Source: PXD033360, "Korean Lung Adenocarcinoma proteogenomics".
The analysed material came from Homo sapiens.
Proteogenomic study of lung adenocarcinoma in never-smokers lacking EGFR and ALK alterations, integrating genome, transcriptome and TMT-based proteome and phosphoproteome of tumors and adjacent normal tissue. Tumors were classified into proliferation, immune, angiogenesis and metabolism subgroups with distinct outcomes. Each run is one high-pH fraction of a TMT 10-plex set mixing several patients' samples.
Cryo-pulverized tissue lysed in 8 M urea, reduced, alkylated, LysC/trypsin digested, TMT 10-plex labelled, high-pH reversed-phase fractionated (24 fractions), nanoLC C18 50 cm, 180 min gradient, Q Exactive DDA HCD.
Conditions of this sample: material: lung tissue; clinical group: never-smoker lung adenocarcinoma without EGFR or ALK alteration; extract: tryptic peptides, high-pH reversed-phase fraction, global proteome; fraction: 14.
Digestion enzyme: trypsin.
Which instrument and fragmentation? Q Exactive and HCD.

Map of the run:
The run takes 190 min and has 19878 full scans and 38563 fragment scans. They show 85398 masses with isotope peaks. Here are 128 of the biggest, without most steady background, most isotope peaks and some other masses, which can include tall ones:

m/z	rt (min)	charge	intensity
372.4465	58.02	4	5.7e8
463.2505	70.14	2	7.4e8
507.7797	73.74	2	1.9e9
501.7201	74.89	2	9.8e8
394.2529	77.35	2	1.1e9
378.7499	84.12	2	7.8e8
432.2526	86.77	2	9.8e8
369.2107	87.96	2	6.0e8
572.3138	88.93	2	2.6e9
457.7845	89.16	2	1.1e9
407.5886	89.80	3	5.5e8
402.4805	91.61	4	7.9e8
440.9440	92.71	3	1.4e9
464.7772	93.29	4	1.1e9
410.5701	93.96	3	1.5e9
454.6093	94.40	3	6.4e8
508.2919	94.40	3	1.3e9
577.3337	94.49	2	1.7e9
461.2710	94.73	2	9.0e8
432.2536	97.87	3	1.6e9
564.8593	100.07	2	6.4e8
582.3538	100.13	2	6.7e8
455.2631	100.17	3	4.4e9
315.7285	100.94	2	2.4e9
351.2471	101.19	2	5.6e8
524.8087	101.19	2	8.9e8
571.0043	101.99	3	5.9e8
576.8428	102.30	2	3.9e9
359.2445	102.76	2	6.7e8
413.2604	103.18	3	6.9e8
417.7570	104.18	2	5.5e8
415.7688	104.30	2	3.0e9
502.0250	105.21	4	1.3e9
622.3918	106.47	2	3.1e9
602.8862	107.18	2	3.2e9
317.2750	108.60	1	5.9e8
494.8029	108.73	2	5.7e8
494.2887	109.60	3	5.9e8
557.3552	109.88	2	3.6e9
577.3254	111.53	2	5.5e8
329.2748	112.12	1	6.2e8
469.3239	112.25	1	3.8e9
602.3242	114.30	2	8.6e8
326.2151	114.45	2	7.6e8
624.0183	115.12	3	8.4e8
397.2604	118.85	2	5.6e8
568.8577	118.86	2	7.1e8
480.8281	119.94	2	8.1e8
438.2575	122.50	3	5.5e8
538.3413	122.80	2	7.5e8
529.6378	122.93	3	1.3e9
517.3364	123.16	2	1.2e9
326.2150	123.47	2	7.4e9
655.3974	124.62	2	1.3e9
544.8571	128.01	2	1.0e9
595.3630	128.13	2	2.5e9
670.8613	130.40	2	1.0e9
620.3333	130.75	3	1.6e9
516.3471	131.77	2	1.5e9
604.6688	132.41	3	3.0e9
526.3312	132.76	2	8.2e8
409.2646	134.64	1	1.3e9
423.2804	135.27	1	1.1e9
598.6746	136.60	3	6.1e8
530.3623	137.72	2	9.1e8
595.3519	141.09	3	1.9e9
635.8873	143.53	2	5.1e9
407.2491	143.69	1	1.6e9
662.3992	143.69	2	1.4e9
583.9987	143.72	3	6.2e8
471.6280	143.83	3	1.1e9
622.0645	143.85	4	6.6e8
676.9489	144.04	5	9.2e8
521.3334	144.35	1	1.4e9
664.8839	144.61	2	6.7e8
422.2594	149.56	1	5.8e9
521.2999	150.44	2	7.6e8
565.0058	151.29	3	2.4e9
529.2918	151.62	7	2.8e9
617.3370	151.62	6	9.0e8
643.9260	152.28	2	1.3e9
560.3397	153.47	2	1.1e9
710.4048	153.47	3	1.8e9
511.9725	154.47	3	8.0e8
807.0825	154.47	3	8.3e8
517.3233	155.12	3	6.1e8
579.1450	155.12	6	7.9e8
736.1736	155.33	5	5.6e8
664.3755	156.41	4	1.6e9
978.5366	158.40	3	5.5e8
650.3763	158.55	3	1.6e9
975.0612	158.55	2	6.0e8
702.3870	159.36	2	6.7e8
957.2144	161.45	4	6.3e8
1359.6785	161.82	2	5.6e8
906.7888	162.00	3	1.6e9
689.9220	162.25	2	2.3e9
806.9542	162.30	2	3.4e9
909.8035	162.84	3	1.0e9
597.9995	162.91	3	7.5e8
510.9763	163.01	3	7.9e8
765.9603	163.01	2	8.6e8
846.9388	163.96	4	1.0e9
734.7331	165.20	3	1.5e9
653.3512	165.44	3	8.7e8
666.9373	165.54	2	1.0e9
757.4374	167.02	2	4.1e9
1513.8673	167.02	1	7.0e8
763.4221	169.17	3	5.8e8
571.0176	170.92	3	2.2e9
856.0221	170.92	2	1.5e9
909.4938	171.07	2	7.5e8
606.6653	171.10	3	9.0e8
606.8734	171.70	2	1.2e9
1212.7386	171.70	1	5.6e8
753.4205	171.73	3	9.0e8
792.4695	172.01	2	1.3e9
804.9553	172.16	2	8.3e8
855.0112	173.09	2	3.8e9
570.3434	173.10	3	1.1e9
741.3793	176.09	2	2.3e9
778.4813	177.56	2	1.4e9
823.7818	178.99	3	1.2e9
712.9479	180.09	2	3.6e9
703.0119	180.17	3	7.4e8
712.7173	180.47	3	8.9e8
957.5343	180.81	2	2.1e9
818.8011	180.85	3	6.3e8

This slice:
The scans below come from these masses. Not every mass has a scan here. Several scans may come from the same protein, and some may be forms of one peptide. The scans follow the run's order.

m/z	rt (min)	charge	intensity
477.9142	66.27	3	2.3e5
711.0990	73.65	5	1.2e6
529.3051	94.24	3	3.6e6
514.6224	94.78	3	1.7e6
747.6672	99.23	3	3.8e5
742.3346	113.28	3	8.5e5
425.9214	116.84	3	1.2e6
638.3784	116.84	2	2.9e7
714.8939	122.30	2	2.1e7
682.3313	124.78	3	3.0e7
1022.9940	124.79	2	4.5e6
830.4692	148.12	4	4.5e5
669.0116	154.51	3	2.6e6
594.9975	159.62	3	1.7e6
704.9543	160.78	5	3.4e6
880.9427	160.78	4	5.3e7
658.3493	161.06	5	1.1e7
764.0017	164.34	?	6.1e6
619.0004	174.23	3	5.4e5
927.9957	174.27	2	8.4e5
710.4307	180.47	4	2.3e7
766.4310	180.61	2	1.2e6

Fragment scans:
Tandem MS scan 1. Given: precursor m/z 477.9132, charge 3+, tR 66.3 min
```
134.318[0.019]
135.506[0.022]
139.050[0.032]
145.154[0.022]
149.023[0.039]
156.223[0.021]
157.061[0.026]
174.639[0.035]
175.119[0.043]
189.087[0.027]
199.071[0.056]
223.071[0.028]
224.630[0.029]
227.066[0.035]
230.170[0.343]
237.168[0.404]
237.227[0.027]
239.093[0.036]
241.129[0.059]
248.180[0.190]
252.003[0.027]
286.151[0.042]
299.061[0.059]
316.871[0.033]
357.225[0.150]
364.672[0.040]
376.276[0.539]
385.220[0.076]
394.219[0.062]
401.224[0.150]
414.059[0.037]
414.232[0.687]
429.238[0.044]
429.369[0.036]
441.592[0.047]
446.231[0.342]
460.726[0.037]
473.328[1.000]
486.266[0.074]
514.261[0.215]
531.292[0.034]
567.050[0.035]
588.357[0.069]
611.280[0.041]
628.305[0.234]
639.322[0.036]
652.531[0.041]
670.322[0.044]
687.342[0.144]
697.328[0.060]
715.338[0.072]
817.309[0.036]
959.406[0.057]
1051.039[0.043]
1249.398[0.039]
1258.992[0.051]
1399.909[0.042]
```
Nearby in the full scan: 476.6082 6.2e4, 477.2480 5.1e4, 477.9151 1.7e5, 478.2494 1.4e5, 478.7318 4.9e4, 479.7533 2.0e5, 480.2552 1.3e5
Marked peaks:
intact tag 230.170
y2^2+ 237.168
b2 286.151
a3 357.225
y1 376.276
b3 385.220
y2 473.328
a4 486.266
b4 514.261
y3 588.357
b5-NH3 611.280
b5 628.305
a6 687.342
b6-H2O 697.328
b6 715.338
b8 959.406
Call: REVENSEDPK[TMT6plex]
Confidence: 99%
Other possibilities: none
Source protein: Vinculin (VCL, P18206)

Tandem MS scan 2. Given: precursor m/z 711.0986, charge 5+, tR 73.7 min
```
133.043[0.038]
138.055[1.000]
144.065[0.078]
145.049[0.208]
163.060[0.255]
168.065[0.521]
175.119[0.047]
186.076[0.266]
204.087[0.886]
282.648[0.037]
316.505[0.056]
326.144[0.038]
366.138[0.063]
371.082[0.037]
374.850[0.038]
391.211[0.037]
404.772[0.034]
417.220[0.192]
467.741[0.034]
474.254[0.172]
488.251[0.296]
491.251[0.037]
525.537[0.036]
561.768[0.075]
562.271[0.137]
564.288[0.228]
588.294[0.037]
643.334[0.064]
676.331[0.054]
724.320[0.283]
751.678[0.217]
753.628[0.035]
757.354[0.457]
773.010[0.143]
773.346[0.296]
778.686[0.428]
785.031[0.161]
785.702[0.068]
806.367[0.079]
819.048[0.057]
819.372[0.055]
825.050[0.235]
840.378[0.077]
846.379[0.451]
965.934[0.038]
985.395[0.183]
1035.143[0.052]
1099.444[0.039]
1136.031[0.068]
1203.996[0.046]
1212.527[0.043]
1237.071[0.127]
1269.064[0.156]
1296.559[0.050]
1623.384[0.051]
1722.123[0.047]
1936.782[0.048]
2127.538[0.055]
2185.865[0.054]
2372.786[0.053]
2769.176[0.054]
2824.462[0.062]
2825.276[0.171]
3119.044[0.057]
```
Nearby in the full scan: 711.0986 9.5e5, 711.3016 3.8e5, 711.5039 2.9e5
Marked peaks:
C(cam) immonium 133.043
ox HexNAc fragment 138.055
ox HexNAc fragment 144.065
ox HexNAc-2H2O 168.065
y1 175.119
ox HexNAc-H2O 186.076
ox HexNAc 204.087
y5^2+ 282.648
ox HexHexNAc 366.138
b7^3+ 374.850
b4^2+ 391.211
y4 417.220
b6^2+ 488.251
b7^2+ 561.768
b7^2+ isotope 562.271
y5 564.288
y6 724.320
Y0^3+ 778.686
Y1^3+ 846.379
y8 985.395
y9 1099.444
y10 1212.527
Y1^2+ 1269.064
Call: [TMT6plex]-RHEEGHM[Oxidation]LN[Glycan:HexNAc2Hex5]C[Carbamidomethyl]TC[Carbamidomethyl]FGQGR isolated at M+1
Confidence: 90%
Other possibilities: none
Source protein: Fibronectin (FN1, P02751)

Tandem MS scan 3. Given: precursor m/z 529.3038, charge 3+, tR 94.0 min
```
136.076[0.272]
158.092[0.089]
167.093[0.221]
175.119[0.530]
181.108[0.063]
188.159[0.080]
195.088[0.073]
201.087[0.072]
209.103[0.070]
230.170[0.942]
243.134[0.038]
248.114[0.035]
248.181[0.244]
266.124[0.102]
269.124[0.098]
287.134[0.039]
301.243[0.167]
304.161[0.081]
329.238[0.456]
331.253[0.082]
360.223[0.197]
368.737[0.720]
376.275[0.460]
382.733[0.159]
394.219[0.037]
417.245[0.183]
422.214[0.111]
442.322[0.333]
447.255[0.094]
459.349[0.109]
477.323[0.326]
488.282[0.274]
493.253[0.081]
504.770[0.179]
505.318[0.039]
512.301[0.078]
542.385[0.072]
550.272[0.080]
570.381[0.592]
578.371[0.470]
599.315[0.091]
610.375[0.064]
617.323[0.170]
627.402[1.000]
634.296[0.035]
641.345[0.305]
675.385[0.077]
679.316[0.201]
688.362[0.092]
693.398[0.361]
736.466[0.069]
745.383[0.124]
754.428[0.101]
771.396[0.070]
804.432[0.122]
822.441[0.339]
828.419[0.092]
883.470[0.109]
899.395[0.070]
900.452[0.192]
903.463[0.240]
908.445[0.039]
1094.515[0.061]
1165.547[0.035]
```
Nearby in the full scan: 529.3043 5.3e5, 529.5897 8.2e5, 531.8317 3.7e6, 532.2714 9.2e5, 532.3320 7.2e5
Marked peaks:
internal-GH-CO 167.093
internal-GH 195.088
intact tag 230.170
a1 301.243
b1 329.238
y1 376.275
b5^2+ 382.733
b2 442.322
b6^2+ 447.255
y2 477.323
b7^2+ 504.770
a3 542.385
b3 570.381
y3 578.371
b4-NH3 610.375
b4 627.402
y4-H2O 675.385
y4 693.398
y5-H2O 804.432
y5 822.441
Call: [TMT6plex]-VLQGHEDTTK[TMT6plex]
Confidence: 99%
Other possibilities: none
Source protein: TBC1 domain family member 8 (TBC1D8, O95759)

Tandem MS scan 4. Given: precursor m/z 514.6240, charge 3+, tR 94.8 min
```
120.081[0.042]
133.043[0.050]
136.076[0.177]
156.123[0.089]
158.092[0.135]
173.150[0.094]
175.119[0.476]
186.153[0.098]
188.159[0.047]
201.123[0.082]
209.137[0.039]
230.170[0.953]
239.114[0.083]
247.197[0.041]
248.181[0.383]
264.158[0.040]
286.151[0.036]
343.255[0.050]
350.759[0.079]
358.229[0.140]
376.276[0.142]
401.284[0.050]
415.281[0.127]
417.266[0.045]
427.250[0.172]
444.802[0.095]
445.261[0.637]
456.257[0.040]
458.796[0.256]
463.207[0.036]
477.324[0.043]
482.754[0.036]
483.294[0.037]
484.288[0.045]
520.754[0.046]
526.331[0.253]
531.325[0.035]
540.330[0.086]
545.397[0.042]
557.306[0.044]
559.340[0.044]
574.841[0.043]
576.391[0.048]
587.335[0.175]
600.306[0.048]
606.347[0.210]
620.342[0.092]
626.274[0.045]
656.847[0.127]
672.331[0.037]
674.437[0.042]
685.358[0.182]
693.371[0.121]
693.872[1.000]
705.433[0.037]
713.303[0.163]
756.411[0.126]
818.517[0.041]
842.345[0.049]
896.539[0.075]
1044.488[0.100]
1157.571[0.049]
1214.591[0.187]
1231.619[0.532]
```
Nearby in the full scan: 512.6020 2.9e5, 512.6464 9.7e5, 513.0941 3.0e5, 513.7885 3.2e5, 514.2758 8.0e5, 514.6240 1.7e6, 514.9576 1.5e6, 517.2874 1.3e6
Marked peaks:
C(cam) immonium 133.043
Y immonium 136.076
y1-NH3 158.092
y1 175.119
intact tag 230.170
y2-NH3 286.151
b1 343.255
b2^2+ 350.759
b3^2+ 415.281
b4^2+ 458.796
y3 463.207
b5-H2O^2+ 531.325
b5^2+ 540.330
y7^2+ 600.306
b6^2+ 620.342
y4 626.274
y5 713.303
y6 842.345
Call: [TMT6plex]-LK[TMT6plex]ESYC[Carbamidomethyl]QR
Confidence: 99%
Other possibilities: none
Source protein: Small ubiquitin-related modifier 1 (SUMO1, P63165)
Probable second peptide in the scan: [TMT6plex]-TQQHLEVTK[TMT6plex], 3+, precursor 514.64. Ions: y1 376.276, y2 477.324, y3 576.391, b3 587.335, y4 705.433, y5 818.517

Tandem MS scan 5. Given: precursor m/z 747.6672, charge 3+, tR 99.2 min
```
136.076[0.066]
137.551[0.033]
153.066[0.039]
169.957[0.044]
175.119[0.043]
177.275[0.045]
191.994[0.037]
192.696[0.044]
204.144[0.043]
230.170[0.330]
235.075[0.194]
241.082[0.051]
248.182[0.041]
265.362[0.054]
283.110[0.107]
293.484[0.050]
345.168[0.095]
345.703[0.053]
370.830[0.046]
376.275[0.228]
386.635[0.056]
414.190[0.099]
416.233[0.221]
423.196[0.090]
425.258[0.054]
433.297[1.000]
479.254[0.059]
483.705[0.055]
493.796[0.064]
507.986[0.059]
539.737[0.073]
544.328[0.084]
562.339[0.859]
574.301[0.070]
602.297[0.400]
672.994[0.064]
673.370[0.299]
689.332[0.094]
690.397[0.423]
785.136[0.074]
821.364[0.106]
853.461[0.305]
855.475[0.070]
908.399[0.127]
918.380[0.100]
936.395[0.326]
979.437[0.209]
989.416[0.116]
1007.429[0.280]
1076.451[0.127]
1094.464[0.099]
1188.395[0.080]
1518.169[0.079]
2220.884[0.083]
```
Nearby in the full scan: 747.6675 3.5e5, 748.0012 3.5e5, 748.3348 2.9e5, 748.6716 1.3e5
Marked peaks:
Y immonium 136.076
intact tag 230.170
internal-SM[Oxidation] 235.075
y4^2+ 345.703
y1 376.275
b2 416.233
y2 433.297
y3-H2O 544.328
y3 562.339
a4 574.301
b4 602.297
y4-NH3 673.370
b5 689.332
y4 690.397
y5 853.461
a7 908.399
b7-H2O 918.380
b7 936.395
a8 979.437
b8-H2O 989.416
b8 1007.429
b9-H2O 1076.451
b9 1094.464
Call: [TMT6plex]-ADGESC[Carbamidomethyl]SASM[Oxidation]M[Oxidation]YQEGK[TMT6plex]
Confidence: 99%
Other possibilities: none
Source protein: Antithrombin-III (SERPINC1, P01008)

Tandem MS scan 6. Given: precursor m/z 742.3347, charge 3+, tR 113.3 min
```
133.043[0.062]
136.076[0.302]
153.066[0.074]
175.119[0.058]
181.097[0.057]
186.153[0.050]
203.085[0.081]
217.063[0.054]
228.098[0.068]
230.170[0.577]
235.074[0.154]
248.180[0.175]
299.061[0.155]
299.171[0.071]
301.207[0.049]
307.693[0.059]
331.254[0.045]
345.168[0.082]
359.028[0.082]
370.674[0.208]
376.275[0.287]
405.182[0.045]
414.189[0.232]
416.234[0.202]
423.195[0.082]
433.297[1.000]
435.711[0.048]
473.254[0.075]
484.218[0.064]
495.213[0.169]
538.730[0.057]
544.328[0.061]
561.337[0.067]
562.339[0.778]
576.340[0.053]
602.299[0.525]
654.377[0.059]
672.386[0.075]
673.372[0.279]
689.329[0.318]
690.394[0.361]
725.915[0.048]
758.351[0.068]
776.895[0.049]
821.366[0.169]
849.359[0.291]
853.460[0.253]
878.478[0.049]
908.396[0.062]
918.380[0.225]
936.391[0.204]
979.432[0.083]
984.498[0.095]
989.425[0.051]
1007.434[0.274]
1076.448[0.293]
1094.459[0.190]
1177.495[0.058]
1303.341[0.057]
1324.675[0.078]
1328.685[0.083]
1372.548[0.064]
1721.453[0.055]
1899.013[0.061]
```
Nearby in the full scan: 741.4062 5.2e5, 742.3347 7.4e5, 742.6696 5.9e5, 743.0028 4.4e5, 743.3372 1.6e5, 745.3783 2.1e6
Against scan 5, the neutral mass is about 16.00 Da lighter. The peaks in common include scan 5's b7, b8, b9, y1, y2, y3, y4 and y5.
Marked peaks:
C(cam) immonium 133.043
Y immonium 136.076
internal-SM[Oxidation]-H2O 217.063
intact tag 230.170
internal-SM[Oxidation] 235.074
b1 301.207
y1 376.275
b2 416.234
y2 433.297
b3 473.254
y3-H2O 544.328
y3 562.339
b4 602.299
y4-H2O 672.386
y4-NH3 673.372
b5 689.329
y4 690.394
a6 821.366
b6 849.359
y5 853.460
a7 908.396
b7-H2O 918.380
b7 936.391
a8 979.432
y6 984.498
b8-H2O 989.425
b8 1007.434
b9-H2O 1076.448
b9 1094.459
b10-CH4SO 1177.495
b11 1372.548
Call: [TMT6plex]-ADGESC[Carbamidomethyl]SASM[Oxidation]MYQEGK[TMT6plex]
Confidence: 90%
Other possibilities: [TMT6plex]-ADGESC[Carbamidomethyl]SASMM[Oxidation]YQEGK[TMT6plex] (confidence 5%)
Source protein: Antithrombin-III (SERPINC1, P01008)

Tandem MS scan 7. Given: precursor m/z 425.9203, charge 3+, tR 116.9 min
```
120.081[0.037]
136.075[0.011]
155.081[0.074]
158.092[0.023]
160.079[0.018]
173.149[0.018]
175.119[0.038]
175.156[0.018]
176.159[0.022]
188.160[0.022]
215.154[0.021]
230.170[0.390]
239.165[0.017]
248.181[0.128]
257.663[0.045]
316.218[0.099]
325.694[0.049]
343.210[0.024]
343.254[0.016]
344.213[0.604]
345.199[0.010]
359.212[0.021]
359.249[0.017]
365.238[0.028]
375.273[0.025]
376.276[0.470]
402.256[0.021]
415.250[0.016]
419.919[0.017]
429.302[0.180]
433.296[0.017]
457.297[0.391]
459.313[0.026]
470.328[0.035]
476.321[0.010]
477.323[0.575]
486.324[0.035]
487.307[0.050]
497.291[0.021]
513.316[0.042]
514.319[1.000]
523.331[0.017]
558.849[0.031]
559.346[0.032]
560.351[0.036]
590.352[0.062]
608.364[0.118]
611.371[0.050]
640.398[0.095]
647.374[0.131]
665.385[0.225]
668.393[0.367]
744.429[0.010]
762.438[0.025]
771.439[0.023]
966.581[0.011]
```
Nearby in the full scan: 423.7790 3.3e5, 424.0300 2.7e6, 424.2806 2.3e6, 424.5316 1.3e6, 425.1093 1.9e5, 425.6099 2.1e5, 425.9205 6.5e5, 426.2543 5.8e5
Marked peaks:
internal-GP 155.081
intact tag 230.170
y2^2+ 239.165
a1 316.218
b1 344.213
y1-NH3 359.249
y1 376.276
precursor-H2O^3+ 419.919
a2 429.302
b2 457.297
y2-H2O 459.313
y2 477.323
a3 486.324
b3-NH3 497.291
b3 514.319
y3-H2O 590.352
y3 608.364
b4 611.371
a5 640.398
y4-H2O 647.374
y4 665.385
b5 668.393
y5-H2O 744.429
y5 762.438
Call: [TMT6plex]-NLGPGMTK[TMT6plex]
Confidence: 99%
Other possibilities: none
Source protein: Vinculin (VCL, P18206)

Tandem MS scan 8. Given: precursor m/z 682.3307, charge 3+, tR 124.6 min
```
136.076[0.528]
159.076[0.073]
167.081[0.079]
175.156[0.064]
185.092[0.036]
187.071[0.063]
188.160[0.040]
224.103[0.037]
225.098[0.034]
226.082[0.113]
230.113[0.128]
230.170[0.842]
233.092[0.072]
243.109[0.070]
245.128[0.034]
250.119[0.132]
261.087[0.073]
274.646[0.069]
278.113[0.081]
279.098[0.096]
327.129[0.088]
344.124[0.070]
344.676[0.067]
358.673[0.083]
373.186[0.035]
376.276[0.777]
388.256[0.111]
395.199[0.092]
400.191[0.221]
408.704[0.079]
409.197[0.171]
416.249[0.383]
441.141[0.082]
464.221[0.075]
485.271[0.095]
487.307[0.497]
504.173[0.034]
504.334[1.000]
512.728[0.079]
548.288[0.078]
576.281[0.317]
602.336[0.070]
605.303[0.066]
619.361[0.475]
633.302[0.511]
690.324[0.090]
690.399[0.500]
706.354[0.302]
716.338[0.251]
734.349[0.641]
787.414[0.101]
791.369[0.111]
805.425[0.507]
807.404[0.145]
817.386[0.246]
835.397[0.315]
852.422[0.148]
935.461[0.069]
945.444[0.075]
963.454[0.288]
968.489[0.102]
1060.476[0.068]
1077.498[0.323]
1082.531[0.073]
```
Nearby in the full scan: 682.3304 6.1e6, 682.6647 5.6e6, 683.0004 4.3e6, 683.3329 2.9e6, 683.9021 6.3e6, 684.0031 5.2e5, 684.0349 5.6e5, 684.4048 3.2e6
Marked peaks:
Y immonium 136.076
internal-GT 159.076
internal-DA 187.071
internal-TQ 230.113
intact tag 230.170
internal-QN 243.109
internal-NY-CO 250.119
internal-NY 278.113
internal-YD 279.098
y1 376.276
a1 388.256
b1 416.249
y2-NH3 487.307
y2 504.334
a2 548.288
b2 576.281
y3-NH3 602.336
a3 605.303
y3 619.361
b3 633.302
y4 690.399
a4 706.354
b4-H2O 716.338
b4 734.349
y5-H2O 787.414
y5 805.425
a5 807.404
b5-H2O 817.386
b5 835.397
a6 935.461
b6-H2O 945.444
b6 963.454
y6 968.489
b7-NH3 1060.476
b7 1077.498
y7 1082.531
Call: [TMT6plex]-WC[Carbamidomethyl]GTTQNYDADQK[TMT6plex]
Confidence: 99%
Other possibilities: none
Source protein: Fibronectin (FN1, P02751)

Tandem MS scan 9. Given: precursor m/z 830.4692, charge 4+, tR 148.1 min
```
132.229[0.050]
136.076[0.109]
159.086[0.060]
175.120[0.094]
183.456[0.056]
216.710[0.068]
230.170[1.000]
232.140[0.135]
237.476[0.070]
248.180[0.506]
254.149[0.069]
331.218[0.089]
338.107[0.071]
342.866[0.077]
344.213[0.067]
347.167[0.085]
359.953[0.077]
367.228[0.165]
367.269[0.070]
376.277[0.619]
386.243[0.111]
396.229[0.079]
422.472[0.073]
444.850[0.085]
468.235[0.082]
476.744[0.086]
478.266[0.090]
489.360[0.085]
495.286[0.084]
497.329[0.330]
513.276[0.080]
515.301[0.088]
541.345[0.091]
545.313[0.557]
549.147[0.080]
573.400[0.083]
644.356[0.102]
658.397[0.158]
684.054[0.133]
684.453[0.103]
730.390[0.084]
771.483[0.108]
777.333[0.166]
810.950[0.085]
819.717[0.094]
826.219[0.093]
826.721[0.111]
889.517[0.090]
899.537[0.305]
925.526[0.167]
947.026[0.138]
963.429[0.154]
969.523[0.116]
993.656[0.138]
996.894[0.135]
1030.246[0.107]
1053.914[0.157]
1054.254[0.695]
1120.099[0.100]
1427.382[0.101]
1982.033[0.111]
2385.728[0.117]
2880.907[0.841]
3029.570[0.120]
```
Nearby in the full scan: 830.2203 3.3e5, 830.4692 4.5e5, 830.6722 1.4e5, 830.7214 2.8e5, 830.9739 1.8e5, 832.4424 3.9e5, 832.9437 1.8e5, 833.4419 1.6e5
Marked peaks:
Y immonium 136.076
intact tag 230.170
b1 331.218
y2^2+ 367.269
y1 376.277
y4^2+ 497.329
b3 545.313
b4 658.397
b5 771.483
b7 899.537
y13^2+ 947.026
b17^2+ 969.523
y4 993.656
Call: [TMT6plex]-TVDLLAGLGAERPETANTAQSPYK[TMT6plex]K[TMT6plex] isolated at M+1
Confidence: 70%
Other possibilities: [TMT6plex]-TVDLLAGLGAERPETANTAQ[Deamidated]SPYK[TMT6plex]K[TMT6plex] (confidence 10%)
Source protein: Trafficking protein particle complex subunit 10 (TRAPPC10, P48553), if the peptide is right

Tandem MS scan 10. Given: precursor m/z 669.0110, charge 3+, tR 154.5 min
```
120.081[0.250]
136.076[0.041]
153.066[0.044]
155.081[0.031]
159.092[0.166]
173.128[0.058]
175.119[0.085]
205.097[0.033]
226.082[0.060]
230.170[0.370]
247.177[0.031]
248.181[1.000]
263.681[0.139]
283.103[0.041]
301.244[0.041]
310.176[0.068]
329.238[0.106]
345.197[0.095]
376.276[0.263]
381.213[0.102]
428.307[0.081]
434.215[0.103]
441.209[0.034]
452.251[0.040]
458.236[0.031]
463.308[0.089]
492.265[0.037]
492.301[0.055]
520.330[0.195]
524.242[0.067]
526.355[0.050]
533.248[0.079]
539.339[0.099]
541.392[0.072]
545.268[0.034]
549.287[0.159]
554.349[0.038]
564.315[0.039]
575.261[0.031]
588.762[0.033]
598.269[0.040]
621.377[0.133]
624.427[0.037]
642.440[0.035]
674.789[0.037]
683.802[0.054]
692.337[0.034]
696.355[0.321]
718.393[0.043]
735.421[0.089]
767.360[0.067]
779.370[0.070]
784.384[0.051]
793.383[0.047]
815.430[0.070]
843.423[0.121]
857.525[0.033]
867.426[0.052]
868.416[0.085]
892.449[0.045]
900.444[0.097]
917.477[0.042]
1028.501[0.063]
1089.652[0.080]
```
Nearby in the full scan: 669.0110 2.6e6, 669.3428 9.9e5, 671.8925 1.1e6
Marked peaks:
F immonium 120.081
intact tag 230.170
b1 345.197
y1 376.276
y2 463.308
b2 492.265
y3 520.330
b3 549.287
y4 621.377
b4 696.355
y5-NH3 718.393
y5 735.421
a5 815.430
b5 843.423
b6 900.444
b7 1028.501
Call: [TMT6plex]-DFGFFGQNQNTGSK[TMT6plex]
Confidence: 99%
Other possibilities: none
Source protein: DnaJ homolog subfamily B member 9 (DNAJB9, Q9UBS3)

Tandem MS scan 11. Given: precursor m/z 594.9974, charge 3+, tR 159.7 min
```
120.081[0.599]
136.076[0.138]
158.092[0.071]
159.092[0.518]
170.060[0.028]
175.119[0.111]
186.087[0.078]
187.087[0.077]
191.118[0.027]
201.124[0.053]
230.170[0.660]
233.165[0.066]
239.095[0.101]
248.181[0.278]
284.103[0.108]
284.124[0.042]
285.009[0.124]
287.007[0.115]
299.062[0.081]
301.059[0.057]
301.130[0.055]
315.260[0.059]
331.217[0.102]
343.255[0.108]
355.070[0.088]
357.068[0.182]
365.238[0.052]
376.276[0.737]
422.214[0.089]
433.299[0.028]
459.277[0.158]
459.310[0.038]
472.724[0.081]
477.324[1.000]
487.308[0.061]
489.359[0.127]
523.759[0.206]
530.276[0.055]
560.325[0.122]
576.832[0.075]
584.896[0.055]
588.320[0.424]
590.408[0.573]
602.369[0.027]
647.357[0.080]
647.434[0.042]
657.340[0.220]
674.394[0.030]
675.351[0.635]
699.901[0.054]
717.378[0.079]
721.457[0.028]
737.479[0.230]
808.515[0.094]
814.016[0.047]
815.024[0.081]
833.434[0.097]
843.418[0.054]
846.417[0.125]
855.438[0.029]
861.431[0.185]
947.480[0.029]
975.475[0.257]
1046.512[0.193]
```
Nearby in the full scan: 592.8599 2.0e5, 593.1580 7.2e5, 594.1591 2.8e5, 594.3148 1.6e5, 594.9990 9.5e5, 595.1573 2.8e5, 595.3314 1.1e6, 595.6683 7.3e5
Marked peaks:
F immonium 120.081
internal-NA-CO 158.092
W immonium 159.092
internal-NA 186.087
intact tag 230.170
internal-WN 301.130
b1 331.217
y1 376.276
b2 459.277
y2-H2O 459.310
y2 477.324
a3 560.325
b3 588.320
y3 590.408
a4 647.357
b4-H2O 657.340
b4 675.351
y4 737.479
y5 808.515
a5 833.434
b5-H2O 843.418
b5 861.431
a6 947.480
b6 975.475
b7 1046.512
Call: [TMT6plex]-TQESWNAFLTK[TMT6plex]
Confidence: 99%
Other possibilities: none
Source protein: Trafficking protein particle complex subunit 10 (TRAPPC10, P48553)

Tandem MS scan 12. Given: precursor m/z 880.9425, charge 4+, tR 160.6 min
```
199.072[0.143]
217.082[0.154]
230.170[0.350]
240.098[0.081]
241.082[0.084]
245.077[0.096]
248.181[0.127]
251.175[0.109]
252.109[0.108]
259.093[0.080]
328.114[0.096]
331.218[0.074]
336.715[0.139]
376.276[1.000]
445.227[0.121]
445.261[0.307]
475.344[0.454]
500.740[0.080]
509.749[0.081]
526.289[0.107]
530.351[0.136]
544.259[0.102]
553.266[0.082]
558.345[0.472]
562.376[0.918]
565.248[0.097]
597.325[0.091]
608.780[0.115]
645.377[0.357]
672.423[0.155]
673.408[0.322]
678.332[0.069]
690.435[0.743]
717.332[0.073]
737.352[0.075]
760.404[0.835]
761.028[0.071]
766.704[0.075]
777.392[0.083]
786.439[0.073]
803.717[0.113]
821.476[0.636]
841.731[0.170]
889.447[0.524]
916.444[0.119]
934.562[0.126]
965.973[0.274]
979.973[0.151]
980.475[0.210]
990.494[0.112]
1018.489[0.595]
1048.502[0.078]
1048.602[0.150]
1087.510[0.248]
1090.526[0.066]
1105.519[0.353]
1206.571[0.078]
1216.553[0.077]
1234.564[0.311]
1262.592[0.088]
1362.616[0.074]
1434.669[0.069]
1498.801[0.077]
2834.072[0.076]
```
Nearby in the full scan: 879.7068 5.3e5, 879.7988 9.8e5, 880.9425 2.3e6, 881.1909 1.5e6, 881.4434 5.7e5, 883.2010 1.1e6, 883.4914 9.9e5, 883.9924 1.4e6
Marked peaks:
internal-ES-H2O 199.072
internal-ES 217.082
intact tag 230.170
internal-EE-H2O 241.082
internal-DE 245.077
internal-HN 252.109
internal-EE 259.093
b1 331.218
y4-H2O^2+ 336.715
y1 376.276
b2 445.261
y2 475.344
a3 530.351
b3 558.345
y3 562.376
b4 645.377
y4-H2O 672.423
y4-NH3 673.408
y4 690.435
b5 760.404
y5 821.476
b6 889.447
y6 934.562
a7 990.494
b7 1018.489
y7 1048.602
b8-H2O 1087.510
b8 1105.519
a9 1206.571
b9-H2O 1216.553
b9 1234.564
b10 1362.616
y11 1498.801
Call: [TMT6plex]-TNISDEESEQATEM[Oxidation]LVHNAQNLMQSVK[TMT6plex]
Confidence: 90%
Other possibilities: none
Source protein: Vinculin (VCL, P18206)

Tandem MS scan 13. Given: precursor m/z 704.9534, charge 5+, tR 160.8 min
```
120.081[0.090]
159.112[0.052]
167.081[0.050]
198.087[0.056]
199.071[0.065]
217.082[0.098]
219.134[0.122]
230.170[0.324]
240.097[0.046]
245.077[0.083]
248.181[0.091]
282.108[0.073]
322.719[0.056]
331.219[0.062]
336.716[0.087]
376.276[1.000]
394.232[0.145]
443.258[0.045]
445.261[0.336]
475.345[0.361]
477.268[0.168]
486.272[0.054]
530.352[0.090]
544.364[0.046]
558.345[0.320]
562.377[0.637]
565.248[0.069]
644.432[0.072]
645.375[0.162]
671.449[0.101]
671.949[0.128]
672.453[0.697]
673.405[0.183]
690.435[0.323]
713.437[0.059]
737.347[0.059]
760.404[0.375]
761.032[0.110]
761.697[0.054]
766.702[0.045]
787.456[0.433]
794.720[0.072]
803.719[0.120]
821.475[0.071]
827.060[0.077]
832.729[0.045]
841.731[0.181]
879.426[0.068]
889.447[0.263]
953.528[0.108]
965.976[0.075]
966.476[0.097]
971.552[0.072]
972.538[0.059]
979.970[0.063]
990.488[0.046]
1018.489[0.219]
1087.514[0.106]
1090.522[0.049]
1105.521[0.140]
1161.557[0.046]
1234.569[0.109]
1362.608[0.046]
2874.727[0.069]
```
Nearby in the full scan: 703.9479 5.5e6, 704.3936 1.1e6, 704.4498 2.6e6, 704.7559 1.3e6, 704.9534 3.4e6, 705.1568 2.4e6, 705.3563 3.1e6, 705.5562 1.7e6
Same neutral mass as scan 12, in a different charge state and at about the same time. Shared peaks include that scan's b7, b8, b9, y1, y2, y3, y4 and y5.
Marked peaks:
internal-ES-H2O 199.071
internal-ES 217.082
intact tag 230.170
internal-DE 245.077
b1 331.219
y4-H2O^2+ 336.716
y1 376.276
b2 445.261
y2 475.345
a3 530.352
y3-H2O 544.364
b3 558.345
y3 562.377
b4 645.375
y4-NH3 673.405
y4 690.435
b5 760.404
y5 821.475
b6 889.447
a7 990.488
b7 1018.489
b8-H2O 1087.514
b8 1105.521
b9 1234.569
Call: [TMT6plex]-TNISDEESEQATEM[Oxidation]LVHNAQNLMQSVK[TMT6plex]
Confidence: 95%
Other possibilities: none
Source protein: Vinculin (VCL, P18206)

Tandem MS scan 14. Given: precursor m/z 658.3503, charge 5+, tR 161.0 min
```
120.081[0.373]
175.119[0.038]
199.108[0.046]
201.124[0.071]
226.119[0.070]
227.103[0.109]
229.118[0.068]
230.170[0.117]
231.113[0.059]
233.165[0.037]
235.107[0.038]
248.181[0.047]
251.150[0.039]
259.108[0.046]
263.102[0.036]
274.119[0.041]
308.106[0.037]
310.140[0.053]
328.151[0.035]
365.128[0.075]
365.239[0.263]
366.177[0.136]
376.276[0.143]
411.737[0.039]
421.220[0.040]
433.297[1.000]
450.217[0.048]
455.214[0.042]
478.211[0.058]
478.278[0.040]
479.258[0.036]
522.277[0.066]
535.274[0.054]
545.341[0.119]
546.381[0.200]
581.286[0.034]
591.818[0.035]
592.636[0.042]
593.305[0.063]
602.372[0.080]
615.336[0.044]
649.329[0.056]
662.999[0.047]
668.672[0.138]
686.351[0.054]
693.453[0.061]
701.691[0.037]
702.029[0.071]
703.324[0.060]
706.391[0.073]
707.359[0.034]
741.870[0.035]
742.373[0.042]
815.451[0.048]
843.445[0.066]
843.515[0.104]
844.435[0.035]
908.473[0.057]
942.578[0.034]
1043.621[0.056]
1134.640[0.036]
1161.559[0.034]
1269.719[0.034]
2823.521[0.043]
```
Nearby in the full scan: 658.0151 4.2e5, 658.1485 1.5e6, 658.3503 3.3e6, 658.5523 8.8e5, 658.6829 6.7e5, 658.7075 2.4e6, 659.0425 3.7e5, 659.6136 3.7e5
Marked peaks:
F immonium 120.081
internal-PE-CO 199.108
internal-LD-CO 201.124
internal-PE 227.103
internal-LD 229.118
intact tag 230.170
internal-FD-CO 235.107
internal-HI 251.150
internal-FD 263.102
y1 376.276
b5^2+ 411.737
y2 433.297
internal-PELD 455.214
y6^2+ 478.278
y3 546.381
b15^3+ 668.672
y4 693.453
b16^3+ 701.691
b16^3+ isotope 702.029
Call: [TMT6plex]-VEHINLHPELDGQEYVVEFDFLGK[TMT6plex] isolated at M+2
Confidence: 90%
Other possibilities: none
Source protein: DNA topoisomerase 1 (TOP1, P11387)

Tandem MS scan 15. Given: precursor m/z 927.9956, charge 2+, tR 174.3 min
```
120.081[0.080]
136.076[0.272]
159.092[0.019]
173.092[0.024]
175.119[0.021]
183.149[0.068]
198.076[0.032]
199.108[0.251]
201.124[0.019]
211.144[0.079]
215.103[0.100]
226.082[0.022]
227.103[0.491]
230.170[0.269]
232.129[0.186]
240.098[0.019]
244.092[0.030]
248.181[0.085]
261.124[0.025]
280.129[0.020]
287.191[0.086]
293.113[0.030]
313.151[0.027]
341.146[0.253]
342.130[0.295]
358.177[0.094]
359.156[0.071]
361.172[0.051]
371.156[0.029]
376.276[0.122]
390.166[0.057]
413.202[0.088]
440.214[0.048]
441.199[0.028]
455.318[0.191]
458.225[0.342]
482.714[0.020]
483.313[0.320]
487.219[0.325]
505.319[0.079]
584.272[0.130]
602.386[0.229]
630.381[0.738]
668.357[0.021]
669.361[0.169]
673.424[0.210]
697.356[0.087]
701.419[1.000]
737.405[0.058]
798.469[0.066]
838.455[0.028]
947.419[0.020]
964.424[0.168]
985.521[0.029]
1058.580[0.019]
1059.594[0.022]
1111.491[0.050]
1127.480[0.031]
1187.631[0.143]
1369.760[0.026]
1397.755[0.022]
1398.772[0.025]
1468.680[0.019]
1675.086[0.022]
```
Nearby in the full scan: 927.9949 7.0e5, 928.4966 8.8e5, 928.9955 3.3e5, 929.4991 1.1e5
Marked peaks:
F immonium 120.081
Y immonium 136.076
internal-PL-CO 183.149
internal-EP-CO 199.108
internal-PL 211.144
y2-NH3 215.103
internal-EN-H2O 226.082
internal-EP 227.103
intact tag 230.170
y2 232.129
internal-EN 244.092
internal-PY 261.124
b1 287.191
internal-YE 293.113
internal-PEN 341.146
internal-PPY 358.177
y3 361.172
internal-PYE 390.166
y4-H2O 440.214
y4-NH3 441.199
a3 455.318
y4 458.225
b3 483.313
internal-PPYE 487.219
internal-PPYEP 584.272
a4 602.386
b4 630.381
y6 668.357
a5 673.424
internal-PPYEPL 697.356
b5 701.419
b6 798.469
b8 1058.580
b9 1187.631
b11 1397.755
Call: [TMT6plex]-GPVFAPPYEPLPENV
Confidence: 99%
Other possibilities: none
Source protein: DNA topoisomerase 1 (TOP1, P11387)

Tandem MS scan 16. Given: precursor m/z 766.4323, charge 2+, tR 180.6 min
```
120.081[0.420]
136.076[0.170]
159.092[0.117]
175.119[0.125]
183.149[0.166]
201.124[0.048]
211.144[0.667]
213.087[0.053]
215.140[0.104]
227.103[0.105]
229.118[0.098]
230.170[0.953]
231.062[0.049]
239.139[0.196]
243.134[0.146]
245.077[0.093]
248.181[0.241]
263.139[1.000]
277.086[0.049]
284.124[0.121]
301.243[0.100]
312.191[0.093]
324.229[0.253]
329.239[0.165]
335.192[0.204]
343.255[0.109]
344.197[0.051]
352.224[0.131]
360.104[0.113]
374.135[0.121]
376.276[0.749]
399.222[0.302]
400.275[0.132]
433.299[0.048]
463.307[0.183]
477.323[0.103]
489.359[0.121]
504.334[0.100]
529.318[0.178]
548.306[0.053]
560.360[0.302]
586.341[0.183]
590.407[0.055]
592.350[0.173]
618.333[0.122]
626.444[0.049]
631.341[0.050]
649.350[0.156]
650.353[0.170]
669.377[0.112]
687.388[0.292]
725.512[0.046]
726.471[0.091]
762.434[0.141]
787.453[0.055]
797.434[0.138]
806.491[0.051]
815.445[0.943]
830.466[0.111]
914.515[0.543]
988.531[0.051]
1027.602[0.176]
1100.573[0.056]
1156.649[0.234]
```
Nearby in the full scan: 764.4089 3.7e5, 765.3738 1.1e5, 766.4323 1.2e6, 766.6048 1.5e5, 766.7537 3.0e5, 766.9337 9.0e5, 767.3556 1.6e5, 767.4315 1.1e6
Marked peaks:
F immonium 120.081
intact tag 230.170
y2 263.139
a1 301.243
b1 329.239
b2 400.275
b3 529.318
b4 586.341
b5-H2O 669.377
b5 687.388
a6 787.453
b6-H2O 797.434
b6 815.445
b7 914.515
b8 1027.602
b9 1156.649
Call: [TMT6plex]-VAEGTQVLELPF
Confidence: 99%
Other possibilities: none
Source protein: Antithrombin-III (SERPINC1, P01008)

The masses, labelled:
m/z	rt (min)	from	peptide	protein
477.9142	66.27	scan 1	REVENSEDPK[TMT6plex]	VCL
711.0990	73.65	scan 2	[TMT6plex]-RHEEGHM[Oxidation]LN[Glycan:HexNAc2Hex5]C[Carbamidomethyl]TC[Carbamidomethyl]FGQGR isolated at M+1	FN1
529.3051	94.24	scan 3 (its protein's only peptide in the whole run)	[TMT6plex]-VLQGHEDTTK[TMT6plex]	TBC1D8 (rests on one peptide)
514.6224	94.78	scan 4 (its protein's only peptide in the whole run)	[TMT6plex]-LK[TMT6plex]ESYC[Carbamidomethyl]QR	SUMO1 (rests on one peptide)
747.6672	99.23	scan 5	[TMT6plex]-ADGESC[Carbamidomethyl]SASM[Oxidation]M[Oxidation]YQEGK[TMT6plex]	SERPINC1
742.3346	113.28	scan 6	[TMT6plex]-ADGESC[Carbamidomethyl]SASM[Oxidation]MYQEGK[TMT6plex] (site uncertain)	SERPINC1
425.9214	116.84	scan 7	[TMT6plex]-NLGPGMTK[TMT6plex]	VCL
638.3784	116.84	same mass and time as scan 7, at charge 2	[TMT6plex]-NLGPGMTK[TMT6plex]	VCL
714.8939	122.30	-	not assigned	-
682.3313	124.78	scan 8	[TMT6plex]-WC[Carbamidomethyl]GTTQNYDADQK[TMT6plex]	FN1
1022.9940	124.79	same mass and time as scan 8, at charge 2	[TMT6plex]-WC[Carbamidomethyl]GTTQNYDADQK[TMT6plex]	FN1
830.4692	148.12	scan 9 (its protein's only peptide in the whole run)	[TMT6plex]-TVDLLAGLGAERPETANTAQSPYK[TMT6plex]K[TMT6plex] isolated at M+1 (uncertain)	TRAPPC10, if the peptide is right (rests on one peptide)
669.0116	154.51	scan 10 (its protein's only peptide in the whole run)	[TMT6plex]-DFGFFGQNQNTGSK[TMT6plex]	DNAJB9 (rests on one peptide)
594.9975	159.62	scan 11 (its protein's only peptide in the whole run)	[TMT6plex]-TQESWNAFLTK[TMT6plex]	TRAPPC10 (rests on one peptide)
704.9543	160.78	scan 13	[TMT6plex]-TNISDEESEQATEM[Oxidation]LVHNAQNLMQSVK[TMT6plex]	VCL
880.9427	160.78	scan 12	[TMT6plex]-TNISDEESEQATEM[Oxidation]LVHNAQNLMQSVK[TMT6plex]	VCL
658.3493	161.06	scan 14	[TMT6plex]-VEHINLHPELDGQEYVVEFDFLGK[TMT6plex] isolated at M+2	TOP1
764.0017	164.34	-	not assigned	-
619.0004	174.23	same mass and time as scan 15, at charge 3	[TMT6plex]-GPVFAPPYEPLPENV	TOP1
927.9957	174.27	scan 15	[TMT6plex]-GPVFAPPYEPLPENV	TOP1
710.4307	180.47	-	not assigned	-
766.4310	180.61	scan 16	[TMT6plex]-VAEGTQVLELPF	SERPINC1

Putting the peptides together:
- Scans 1, 7, 12 and 13: 3 peptides of Vinculin (VCL, P18206). These scans cover residues 163-170, 769-778 and 1077-1103 of its 1134 residues.
- Scans 2 and 8: 2 peptides of Fibronectin (FN1, P02751). These scans cover residues 445-457 and 534-550 of its 2477 residues.
- Scans 5, 6 and 16: 2 peptides of Antithrombin-III (SERPINC1, P01008). These scans cover residues 274-289 and 295-306 of its 464 residues.
- Scans 14 and 15: 2 peptides of DNA topoisomerase 1 (TOP1, P11387). These scans cover residues 224-238 and 509-532 of its 765 residues.